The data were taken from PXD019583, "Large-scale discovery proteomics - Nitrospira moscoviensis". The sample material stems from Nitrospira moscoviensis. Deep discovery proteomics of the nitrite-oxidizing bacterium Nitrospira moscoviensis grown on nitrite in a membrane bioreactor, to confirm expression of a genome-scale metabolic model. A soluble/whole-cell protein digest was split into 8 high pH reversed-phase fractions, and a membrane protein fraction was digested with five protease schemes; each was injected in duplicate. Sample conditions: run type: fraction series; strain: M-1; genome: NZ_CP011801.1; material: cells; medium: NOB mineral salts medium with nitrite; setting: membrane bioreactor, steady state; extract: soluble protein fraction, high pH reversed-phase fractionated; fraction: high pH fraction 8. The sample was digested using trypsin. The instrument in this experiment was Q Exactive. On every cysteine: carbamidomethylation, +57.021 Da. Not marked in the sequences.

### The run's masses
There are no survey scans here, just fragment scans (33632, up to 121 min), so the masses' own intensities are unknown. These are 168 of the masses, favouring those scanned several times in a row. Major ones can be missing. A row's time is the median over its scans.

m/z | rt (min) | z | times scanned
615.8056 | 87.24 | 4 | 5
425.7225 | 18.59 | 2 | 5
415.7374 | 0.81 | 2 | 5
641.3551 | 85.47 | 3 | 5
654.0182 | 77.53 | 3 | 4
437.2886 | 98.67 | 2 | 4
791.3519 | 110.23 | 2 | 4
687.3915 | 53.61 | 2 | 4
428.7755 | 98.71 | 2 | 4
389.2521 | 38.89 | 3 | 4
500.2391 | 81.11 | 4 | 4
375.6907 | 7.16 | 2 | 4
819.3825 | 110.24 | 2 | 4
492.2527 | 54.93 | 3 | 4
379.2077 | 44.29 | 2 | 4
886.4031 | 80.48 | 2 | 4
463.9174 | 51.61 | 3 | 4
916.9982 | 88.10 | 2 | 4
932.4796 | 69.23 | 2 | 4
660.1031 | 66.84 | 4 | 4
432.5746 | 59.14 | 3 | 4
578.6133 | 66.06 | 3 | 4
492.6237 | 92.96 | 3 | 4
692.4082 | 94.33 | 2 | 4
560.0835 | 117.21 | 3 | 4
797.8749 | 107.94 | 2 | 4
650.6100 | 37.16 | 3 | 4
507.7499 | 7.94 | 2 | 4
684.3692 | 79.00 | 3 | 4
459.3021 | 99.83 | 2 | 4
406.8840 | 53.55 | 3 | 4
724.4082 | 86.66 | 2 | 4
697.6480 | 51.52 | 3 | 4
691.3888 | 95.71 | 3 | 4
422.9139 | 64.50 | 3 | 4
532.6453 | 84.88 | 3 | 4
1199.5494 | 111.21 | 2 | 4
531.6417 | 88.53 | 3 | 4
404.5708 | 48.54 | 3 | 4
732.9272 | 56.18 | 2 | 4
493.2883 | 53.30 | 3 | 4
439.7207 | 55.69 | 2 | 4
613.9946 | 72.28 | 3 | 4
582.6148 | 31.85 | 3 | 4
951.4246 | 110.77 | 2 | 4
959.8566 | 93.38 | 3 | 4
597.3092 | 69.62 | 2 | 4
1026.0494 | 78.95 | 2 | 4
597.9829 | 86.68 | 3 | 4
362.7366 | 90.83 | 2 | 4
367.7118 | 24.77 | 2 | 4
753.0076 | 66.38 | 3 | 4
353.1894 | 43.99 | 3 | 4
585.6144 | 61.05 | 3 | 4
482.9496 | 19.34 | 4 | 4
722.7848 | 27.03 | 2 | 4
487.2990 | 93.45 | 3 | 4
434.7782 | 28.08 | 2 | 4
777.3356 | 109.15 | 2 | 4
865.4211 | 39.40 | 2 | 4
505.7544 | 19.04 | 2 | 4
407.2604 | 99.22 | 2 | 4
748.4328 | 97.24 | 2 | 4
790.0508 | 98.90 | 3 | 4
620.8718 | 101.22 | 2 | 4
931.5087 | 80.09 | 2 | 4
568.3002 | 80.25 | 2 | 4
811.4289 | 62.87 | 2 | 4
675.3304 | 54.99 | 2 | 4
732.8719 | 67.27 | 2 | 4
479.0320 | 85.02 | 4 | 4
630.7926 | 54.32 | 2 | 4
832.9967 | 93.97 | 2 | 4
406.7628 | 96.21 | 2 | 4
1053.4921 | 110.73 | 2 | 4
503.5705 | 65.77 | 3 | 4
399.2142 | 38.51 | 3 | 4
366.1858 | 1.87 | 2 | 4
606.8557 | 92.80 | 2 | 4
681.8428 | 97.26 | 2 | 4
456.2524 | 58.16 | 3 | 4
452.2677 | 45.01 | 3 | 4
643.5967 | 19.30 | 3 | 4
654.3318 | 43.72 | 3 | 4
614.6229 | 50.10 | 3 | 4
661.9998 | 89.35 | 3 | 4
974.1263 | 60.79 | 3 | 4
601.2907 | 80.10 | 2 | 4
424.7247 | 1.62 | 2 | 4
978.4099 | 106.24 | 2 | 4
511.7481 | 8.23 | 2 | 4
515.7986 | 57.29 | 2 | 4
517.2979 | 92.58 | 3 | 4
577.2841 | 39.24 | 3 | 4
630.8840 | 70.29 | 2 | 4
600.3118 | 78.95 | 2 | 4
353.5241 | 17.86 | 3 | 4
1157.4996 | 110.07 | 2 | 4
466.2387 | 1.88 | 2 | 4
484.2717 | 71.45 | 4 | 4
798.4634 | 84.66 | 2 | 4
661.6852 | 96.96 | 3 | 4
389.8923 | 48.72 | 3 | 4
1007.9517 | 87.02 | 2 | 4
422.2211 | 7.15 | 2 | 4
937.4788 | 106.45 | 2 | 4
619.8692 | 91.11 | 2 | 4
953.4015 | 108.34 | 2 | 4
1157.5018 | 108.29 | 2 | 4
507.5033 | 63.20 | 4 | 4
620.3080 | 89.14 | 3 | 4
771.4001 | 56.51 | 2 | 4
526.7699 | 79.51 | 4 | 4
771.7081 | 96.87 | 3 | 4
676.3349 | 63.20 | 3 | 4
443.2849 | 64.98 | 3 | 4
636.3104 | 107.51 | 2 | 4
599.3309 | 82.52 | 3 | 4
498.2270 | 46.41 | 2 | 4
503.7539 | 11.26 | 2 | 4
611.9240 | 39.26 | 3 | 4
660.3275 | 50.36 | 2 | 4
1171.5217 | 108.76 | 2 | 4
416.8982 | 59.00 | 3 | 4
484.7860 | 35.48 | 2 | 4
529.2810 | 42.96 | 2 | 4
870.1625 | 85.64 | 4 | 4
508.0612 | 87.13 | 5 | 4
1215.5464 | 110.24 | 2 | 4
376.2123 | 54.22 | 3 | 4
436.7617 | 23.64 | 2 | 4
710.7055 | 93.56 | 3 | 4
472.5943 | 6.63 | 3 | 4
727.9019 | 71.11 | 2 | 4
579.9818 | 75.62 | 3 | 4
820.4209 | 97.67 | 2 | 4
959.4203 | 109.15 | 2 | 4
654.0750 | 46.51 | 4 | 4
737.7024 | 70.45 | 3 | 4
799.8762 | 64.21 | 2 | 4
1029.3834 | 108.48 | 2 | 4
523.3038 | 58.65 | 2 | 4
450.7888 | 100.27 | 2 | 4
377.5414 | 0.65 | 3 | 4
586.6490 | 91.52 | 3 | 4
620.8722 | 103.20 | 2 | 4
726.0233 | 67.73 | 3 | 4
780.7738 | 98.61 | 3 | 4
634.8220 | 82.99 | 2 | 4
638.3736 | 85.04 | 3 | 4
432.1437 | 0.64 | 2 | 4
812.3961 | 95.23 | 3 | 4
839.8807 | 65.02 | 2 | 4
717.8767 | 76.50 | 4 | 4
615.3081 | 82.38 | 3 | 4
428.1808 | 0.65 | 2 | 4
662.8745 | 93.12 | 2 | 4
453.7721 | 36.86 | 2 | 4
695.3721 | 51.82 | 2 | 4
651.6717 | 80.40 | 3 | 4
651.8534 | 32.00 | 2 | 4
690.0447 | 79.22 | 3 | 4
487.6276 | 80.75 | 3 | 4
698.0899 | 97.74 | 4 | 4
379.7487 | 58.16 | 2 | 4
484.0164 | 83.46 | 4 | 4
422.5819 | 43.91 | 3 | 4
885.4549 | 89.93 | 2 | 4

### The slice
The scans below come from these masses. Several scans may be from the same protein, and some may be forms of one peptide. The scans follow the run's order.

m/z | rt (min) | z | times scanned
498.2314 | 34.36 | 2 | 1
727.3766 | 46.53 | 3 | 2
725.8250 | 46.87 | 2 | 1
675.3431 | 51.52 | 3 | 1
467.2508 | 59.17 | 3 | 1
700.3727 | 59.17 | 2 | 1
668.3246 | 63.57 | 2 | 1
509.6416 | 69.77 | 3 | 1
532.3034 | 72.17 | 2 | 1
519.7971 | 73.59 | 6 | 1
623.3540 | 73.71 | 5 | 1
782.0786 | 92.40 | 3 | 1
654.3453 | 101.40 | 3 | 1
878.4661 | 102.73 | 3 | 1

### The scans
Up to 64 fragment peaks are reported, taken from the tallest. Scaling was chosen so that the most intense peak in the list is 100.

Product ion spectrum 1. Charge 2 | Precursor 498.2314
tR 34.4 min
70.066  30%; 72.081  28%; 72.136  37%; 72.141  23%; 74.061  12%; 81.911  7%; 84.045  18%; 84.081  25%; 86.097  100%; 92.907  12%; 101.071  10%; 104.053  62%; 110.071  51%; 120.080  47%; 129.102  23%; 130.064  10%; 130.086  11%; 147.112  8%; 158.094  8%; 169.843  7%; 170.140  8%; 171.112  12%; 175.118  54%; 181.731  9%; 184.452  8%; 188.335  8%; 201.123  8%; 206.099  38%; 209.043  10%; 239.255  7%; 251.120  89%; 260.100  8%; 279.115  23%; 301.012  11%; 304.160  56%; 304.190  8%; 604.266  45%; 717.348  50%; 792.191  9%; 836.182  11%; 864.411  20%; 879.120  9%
Top hit: MFLGQDER (confidence 99%)
Ions assigned: imm. E-H2O (84.045); imm. L/I (86.097); imm. Q (101.071); imm. M (104.053); imm. F (120.080); y1-NH3 (158.094); int LG (171.112); y1 (175.118); a2 (251.120); b2 (279.115); y2 (304.160); y5 (604.266); y6 (717.348); y7 (864.411)

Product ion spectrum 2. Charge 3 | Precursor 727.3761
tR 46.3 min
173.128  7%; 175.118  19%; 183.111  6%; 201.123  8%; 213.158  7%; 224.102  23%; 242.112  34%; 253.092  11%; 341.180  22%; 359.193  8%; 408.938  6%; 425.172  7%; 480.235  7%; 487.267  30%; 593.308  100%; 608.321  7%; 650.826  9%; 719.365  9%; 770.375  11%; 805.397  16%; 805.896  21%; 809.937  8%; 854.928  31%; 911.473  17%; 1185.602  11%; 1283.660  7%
Top hit: GTTVIVATHDPDVMAQVNRR (confidence 90%)
Ions assigned: int TV-CO (173.128); y1 (175.118); int TV-H2O (183.111); int TV (201.123); int VI (213.158); b3-H2O (242.112); int HD (253.092); b4-H2O (341.180); b4 (359.193); y8^2 (487.267); y10^2 (593.308); y11^2 (650.826); b14^2 (719.365); y14^2 (805.397); y14^2 13C (805.896); y15^2 (854.928); y16^2 (911.473); y10 (1185.602)

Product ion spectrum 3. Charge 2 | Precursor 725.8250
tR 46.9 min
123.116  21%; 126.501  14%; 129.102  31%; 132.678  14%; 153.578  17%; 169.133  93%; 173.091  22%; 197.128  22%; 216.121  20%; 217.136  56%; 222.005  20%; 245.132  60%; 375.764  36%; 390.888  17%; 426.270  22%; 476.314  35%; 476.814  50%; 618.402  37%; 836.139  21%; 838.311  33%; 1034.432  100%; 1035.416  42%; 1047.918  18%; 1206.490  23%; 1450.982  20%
Top hit: LMATPVNEMECR (confidence 90%)
Ions assigned: a2 (217.136); b2 (245.132); y6 (838.311); y8 (1034.432)

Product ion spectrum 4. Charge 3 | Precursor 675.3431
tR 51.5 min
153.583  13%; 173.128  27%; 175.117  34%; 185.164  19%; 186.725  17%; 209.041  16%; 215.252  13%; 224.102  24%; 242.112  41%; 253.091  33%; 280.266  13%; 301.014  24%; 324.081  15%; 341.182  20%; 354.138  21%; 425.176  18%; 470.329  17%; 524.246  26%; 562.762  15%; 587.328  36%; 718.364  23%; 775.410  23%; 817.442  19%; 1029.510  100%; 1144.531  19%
Top hit: GTTVIVATHDPDVMAQVNR (confidence 90%)
Ions assigned: y1 (175.117); b3-H2O (242.112); int HD (253.091); b4-H2O (341.182); int THD (354.138); int ATHD (425.176); y5 (587.328); y6 (718.364); y7 (817.442); y9 (1029.510); y10 (1144.531)

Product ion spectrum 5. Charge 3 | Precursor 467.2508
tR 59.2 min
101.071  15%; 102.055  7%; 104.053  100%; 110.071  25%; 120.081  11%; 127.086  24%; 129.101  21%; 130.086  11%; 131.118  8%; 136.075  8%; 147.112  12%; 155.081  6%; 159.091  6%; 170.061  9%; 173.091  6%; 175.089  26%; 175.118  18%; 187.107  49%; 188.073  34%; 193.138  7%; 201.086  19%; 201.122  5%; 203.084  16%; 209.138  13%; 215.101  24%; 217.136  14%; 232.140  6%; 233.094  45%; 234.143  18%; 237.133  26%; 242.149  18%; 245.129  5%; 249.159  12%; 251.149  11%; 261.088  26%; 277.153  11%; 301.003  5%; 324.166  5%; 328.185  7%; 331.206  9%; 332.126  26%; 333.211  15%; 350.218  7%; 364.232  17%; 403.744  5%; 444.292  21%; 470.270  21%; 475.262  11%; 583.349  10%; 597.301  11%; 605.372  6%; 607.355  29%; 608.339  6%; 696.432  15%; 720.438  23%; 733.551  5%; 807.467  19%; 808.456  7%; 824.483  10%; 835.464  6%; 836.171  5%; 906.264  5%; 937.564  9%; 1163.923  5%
Top hit: MEAMIQLIHVSK (confidence 99%)
Ions assigned: imm. Q (101.071); imm. E (102.055); imm. M (104.053); imm. H (110.071); y1-H2O (129.101); y1-NH3 (130.086); y1 (147.112); a2 (233.094); y2 (234.143); b2 (261.088); int HVS (324.166); b3 (332.126); y3 (333.211); int IHV (350.218); int LIH (364.232); y7-H2O^2 (403.744); y4 (470.270); y5 (583.349); y6 (696.432); y7-NH3 (807.467); y7 (824.483); y8 (937.564)

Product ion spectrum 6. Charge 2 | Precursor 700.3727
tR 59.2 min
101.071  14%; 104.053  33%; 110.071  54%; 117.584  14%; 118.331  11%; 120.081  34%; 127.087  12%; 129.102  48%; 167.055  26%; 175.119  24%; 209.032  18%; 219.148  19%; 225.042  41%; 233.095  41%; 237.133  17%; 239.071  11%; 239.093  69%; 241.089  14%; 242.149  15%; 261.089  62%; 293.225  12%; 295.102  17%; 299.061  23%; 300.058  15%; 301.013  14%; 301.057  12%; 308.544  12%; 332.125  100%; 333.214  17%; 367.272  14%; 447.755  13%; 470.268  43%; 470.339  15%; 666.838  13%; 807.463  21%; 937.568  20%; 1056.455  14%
Same neutral mass as scan 5, in a different charge state and at about the same time. Recurring here: scan 5's b2, b3, y3, y4 and y8.
Top hit: MEAMIQLIHVSK (confidence 90%)
Ions assigned: imm. Q (101.071); imm. M (104.053); imm. H (110.071); y1-H2O (129.102); a2 (233.095); int HV (237.133); int IQ (242.149); b2 (261.089); b3 (332.125); y3 (333.214); y4 (470.268); y7-NH3 (807.463); y8 (937.568)

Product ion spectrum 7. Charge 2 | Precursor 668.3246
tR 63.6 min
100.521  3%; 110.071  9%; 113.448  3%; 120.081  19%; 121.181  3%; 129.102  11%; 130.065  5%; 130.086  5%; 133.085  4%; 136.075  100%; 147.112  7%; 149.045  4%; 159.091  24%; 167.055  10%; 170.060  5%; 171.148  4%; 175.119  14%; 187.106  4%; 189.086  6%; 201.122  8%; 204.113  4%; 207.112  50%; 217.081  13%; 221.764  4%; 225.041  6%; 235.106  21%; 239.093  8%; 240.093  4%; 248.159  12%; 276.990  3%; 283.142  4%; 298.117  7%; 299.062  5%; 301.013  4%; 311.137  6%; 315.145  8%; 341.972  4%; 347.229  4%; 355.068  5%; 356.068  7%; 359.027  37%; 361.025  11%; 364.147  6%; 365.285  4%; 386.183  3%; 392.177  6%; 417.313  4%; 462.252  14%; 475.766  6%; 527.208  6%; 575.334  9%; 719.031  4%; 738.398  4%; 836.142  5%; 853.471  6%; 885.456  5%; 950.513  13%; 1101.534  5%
Top hit: YASEFYIDVTK (confidence 99%)
Ions assigned: imm. F (120.081); y1-H2O (129.102); y1-NH3 (130.086); imm. Y (136.075); y1 (147.112); int SE-CO (189.086); int VT (201.122); a2 (207.112); int SE (217.081); b2 (235.106); y2 (248.159); int FY-CO (283.142); int FY (311.137); y3 (347.229); int SEF (364.147); int YID (392.177); y4 (462.252); int SEFY (527.208); y5 (575.334); y6 (738.398); y7 (885.456); y9 (1101.534)

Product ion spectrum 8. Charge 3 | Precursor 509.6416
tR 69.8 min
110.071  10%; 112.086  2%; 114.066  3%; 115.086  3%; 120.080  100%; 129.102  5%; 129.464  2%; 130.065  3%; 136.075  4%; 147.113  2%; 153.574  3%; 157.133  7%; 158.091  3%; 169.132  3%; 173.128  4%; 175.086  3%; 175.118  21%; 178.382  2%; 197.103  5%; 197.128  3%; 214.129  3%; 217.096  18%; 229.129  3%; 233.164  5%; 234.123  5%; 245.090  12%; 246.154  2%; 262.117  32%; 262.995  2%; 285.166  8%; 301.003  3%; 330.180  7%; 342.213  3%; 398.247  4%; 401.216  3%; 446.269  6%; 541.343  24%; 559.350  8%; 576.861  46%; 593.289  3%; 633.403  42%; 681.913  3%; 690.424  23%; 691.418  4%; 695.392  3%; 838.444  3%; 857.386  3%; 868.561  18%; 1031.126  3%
Top hit: FNIAGRPVILSLAR (confidence 99%)
Ions assigned: imm. R-NH3 (112.086); imm. F (120.080); y1-NH3 (158.091); int PV-CO (169.132); y1 (175.118); int PV (197.128); int GR (214.129); y2-NH3 (229.129); a2 (234.123); b2-NH3 (245.090); y2 (246.154); b2 (262.117); int AGR (285.166); b6^2 (330.180); y3-NH3 (342.213); int IAGR (398.247); y4 (446.269); y10^2 (541.343); y5 (559.350); y11^2 (576.861); y12^2 (633.403); y13-NH3^2 (681.913); y13^2 (690.424); b8-NH3 (838.444); y8 (868.561)

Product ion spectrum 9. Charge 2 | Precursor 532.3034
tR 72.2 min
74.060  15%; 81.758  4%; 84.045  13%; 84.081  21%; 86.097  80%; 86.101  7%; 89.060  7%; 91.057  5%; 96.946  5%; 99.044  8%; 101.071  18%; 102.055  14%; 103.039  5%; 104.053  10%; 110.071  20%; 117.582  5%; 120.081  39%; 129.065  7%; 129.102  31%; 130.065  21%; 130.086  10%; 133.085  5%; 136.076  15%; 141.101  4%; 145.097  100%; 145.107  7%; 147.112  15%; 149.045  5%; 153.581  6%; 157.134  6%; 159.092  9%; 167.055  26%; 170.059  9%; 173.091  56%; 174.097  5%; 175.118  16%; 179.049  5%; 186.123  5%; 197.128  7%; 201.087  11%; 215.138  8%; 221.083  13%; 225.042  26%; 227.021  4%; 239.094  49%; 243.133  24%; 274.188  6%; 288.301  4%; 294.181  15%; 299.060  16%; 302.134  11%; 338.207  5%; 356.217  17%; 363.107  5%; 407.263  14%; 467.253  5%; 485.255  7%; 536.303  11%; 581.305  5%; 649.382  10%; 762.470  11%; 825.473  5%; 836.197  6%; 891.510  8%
Top hit: TAEIIELFK (confidence 99%)
Ions assigned: a1 (74.060); imm. E-H2O (84.045); imm. K-NH3 (84.081); imm. L/I (86.097); imm. E (102.055); imm. F (120.081); y1-H2O (129.102); y1-NH3 (130.086); a2 (145.097); y1 (147.112); b2 (173.091); b2 13C (174.097); int AE (201.087); int EI-CO (215.138); int EI (243.133); y2 (294.181); b3 (302.134); int EII-H2O (338.207); int EII (356.217); y3 (407.263); int EIIE (485.255); y4 (536.303); y5 (649.382); y6 (762.470); y7 (891.510)

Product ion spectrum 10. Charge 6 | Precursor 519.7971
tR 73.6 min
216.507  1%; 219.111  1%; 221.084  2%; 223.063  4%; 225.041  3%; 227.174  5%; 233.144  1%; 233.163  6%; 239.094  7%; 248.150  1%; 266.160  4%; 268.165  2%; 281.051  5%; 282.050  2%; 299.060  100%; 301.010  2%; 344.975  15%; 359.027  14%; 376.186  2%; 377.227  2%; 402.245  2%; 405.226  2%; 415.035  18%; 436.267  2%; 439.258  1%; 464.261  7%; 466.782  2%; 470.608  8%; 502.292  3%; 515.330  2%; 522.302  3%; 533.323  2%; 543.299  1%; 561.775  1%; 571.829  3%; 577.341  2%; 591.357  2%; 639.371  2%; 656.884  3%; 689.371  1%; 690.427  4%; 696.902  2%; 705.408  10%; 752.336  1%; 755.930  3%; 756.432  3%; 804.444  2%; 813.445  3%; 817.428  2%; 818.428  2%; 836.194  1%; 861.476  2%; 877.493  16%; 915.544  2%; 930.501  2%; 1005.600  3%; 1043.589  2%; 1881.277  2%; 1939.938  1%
Top hit: ILGVAHVPGAQIAFLDTPGLHKPQHLLNR selected as M+1 (confidence 99%)
Ions assigned: b2 (227.174); int PGL (268.165); int FLD (376.186); y3 (402.245); int AHVP (405.226); int GLHK (436.267); y7^2 (439.258); y12^3 (470.608); y4 (515.330); b11^2 (522.302); y9^2 (571.829); b6 (591.357); y11^2 (656.884); b7 (690.427); y12-NH3^2 (696.902); y12^2 (705.408); y13^2 (755.930); y13^2 13C (756.432); y14-H2O^2 (804.444); y14^2 (813.445); y15-NH3^2 (861.476); y7 (877.493); b10 (915.544); y8 (1005.600); b11 (1043.589)

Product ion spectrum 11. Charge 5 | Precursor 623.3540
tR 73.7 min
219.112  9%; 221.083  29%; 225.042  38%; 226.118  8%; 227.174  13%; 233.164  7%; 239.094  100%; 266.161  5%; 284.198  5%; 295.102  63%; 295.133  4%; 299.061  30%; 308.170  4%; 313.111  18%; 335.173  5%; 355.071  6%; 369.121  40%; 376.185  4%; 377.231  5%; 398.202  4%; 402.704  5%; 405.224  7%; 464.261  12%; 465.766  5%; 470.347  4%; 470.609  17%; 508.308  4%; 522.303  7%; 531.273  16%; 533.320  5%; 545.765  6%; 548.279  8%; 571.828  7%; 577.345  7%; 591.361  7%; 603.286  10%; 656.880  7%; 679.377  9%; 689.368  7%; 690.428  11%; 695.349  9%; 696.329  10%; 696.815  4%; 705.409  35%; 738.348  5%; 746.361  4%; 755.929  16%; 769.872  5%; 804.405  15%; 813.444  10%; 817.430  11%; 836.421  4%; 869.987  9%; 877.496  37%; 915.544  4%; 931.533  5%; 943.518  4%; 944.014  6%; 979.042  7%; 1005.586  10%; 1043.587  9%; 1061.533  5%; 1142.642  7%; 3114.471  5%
Top hit: ILGVAHVPGAQIAFLDTPGLHKPQHLLNR (confidence 99%)
Ions assigned: int PGA (226.118); b2 (227.174); b3 (284.198); int VAH (308.170); int FLD (376.185); int AHVP (405.224); y12^3 (470.609); b11^2 (522.303); int PGLHK (533.320); y9^2 (571.828); b6 (591.361); y11^2 (656.880); b14-NH3^2 (679.377); b7 (690.428); y12^2 (705.409); y13^2 (755.929); y14^2 (813.444); y15^2 (869.987); y7 (877.496); b10 (915.544); y16^2 (943.518); y16^2 13C (944.014); y17^2 (979.042); y8 (1005.586); b11 (1043.587); y9 (1142.642)

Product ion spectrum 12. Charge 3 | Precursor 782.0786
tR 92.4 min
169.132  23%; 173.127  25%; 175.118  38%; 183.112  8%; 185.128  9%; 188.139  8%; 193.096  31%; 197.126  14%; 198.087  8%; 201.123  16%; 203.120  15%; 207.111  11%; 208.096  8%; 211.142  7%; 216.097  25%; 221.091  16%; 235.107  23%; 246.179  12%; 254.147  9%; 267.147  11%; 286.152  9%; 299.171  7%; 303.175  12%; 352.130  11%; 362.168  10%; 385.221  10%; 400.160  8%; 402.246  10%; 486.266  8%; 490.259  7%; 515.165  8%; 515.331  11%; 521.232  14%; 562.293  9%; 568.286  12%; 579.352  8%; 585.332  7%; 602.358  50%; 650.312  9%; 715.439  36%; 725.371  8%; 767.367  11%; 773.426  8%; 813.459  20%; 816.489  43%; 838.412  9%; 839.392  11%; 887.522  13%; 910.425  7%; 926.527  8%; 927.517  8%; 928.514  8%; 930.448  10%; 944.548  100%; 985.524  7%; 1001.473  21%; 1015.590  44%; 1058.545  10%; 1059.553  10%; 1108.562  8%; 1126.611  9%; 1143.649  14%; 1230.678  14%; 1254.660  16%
Top hit: YNKDFVYALSQAGATISLVQR (confidence 99%)
Ions assigned: int LS-CO (173.127); y1 (175.118); int LS-H2O (183.112); int AL (185.128); int SQ-H2O (198.087); int LS (201.123); int YA-CO (207.111); int SQ (216.097); int YA (235.107); y2-NH3 (286.152); y2 (303.175); int DFV (362.168); y3-NH3 (385.221); y3 (402.246); y4 (515.331); b4 (521.232); y5-NH3 (585.332); y5 (602.358); y6 (715.439); b6 (767.367); y7 (816.489); y8 (887.522); y9-H2O (926.527); y9-NH3 (927.517); y9-NH3 13C (928.514); b7 (930.448); y9 (944.548); b8 (1001.473); y10 (1015.590); y11-NH3 (1126.611); y11 (1143.649); y12 (1230.678)

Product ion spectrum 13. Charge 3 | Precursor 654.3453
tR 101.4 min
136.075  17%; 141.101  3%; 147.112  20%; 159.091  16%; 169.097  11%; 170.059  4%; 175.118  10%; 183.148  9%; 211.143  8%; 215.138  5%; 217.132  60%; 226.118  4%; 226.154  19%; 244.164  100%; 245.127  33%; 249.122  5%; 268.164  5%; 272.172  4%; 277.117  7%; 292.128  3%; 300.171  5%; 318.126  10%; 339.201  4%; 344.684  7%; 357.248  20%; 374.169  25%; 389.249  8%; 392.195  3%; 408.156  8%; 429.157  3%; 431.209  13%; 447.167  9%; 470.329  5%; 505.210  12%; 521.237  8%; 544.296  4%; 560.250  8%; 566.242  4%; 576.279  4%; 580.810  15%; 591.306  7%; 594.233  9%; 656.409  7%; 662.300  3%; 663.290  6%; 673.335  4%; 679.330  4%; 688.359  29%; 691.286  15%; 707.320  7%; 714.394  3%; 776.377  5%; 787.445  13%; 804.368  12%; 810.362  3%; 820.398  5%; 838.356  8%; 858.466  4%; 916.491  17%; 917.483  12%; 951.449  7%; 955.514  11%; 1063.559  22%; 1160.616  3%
Top hit: GAPLLGFWYPAVPSDTLR selected as M+1 (confidence 99%)
Ions assigned: imm. Y (136.075); imm. W (159.091); y1 (175.118); b3 (226.118); int PAV (268.164); b4 (339.201); y6^2 (344.684); y3 (389.249); y5 (591.306); y6 (688.359); int PLLGFW (714.394); y8 (858.466); y16^2 (916.491); y9 (955.514)

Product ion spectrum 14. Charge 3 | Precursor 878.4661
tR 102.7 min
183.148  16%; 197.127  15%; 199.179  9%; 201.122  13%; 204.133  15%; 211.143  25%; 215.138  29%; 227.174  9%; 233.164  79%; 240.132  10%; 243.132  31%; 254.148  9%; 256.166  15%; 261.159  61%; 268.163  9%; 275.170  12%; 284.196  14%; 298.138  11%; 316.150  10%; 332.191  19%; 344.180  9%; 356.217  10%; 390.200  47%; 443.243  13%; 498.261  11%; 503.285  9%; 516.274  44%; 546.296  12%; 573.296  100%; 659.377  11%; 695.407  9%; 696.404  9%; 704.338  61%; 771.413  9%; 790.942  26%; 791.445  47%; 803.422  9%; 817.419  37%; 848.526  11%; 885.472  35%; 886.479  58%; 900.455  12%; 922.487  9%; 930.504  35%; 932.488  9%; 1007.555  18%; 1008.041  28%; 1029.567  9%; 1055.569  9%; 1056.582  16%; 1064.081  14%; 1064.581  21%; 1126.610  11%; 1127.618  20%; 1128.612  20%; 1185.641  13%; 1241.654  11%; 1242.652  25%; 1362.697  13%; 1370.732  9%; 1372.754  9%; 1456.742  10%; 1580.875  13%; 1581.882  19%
Top hit: AALSDVTLEIEKGEFVLLMGPSGAGK selected as M+1 (confidence 99%)
Ions assigned: y2 (204.133); b3 (256.166); y3 (275.170); int LSD-H2O (298.138); int LSD (316.150); y4 (332.191); int TLE (344.180); int LEI (356.217); y6-H2O (498.261); y6 (516.274); y7 (573.296); y8 (704.338); b8 (771.413); y9 (817.419); b9 (900.455); y18-H2O^2 (922.487); y10 (930.504); y11 (1029.567); y14 (1362.697); b14 (1456.742)

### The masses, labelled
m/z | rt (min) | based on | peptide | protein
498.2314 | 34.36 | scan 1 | MFLGQDER | Rieske iron-sulfur protein (A0A0K2GIW0)
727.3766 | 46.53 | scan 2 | GTTVIVATHDPDVMAQVNRR | ftsE
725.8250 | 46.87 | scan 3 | LMATPVNEMECR | Rieske iron-sulfur protein (A0A0K2GIW0)
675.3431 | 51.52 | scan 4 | GTTVIVATHDPDVMAQVNR | ftsE
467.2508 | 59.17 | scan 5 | MEAMIQLIHVSK | ftsE
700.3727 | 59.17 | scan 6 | MEAMIQLIHVSK | ftsE
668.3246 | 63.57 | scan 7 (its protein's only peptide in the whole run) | YASEFYIDVTK | nuoI (rests on one peptide)
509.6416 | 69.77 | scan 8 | FNIAGRPVILSLAR | Glycosyl transferase family 1 domain-containing protein (A0A0K2GGE1)
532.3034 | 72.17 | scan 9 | TAEIIELFK | ftsE
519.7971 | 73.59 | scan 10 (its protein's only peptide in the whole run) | ILGVAHVPGAQIAFLDTPGLHKPQHLLNR selected as M+1 | era (rests on one peptide)
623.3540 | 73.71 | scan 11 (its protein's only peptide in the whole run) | ILGVAHVPGAQIAFLDTPGLHKPQHLLNR | era (rests on one peptide)
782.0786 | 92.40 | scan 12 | YNKDFVYALSQAGATISLVQR | Glycosyl transferase family 1 domain-containing protein (A0A0K2GGE1)
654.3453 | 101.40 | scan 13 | GAPLLGFWYPAVPSDTLR selected as M+1 | Rieske iron-sulfur protein (A0A0K2GIW0)
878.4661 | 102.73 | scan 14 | AALSDVTLEIEKGEFVLLMGPSGAGK selected as M+1 | ftsE

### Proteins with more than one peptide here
- Scans 1, 3 and 13: 3 peptides of Rieske iron-sulfur protein (NITMOv2_4519, A0A0K2GIW0). These scans cover residues 14-31, 257-268 and 294-301 of its 360 residues.
- Scans 2, 4, 5, 6, 9 and 14: 5 peptides of Cell division ATP-binding protein FtsE (ftsE, A0A0K2GG77). These scans cover residues 1-12, 18-43, 175-183 and 189-208 of its 225 residues.
- Scans 8 and 12: 2 peptides of Glycosyl transferase family 1 domain-containing protein (NITMOv2_3507, A0A0K2GGE1). These scans cover residues 19-39 and 162-175 of its 359 residues.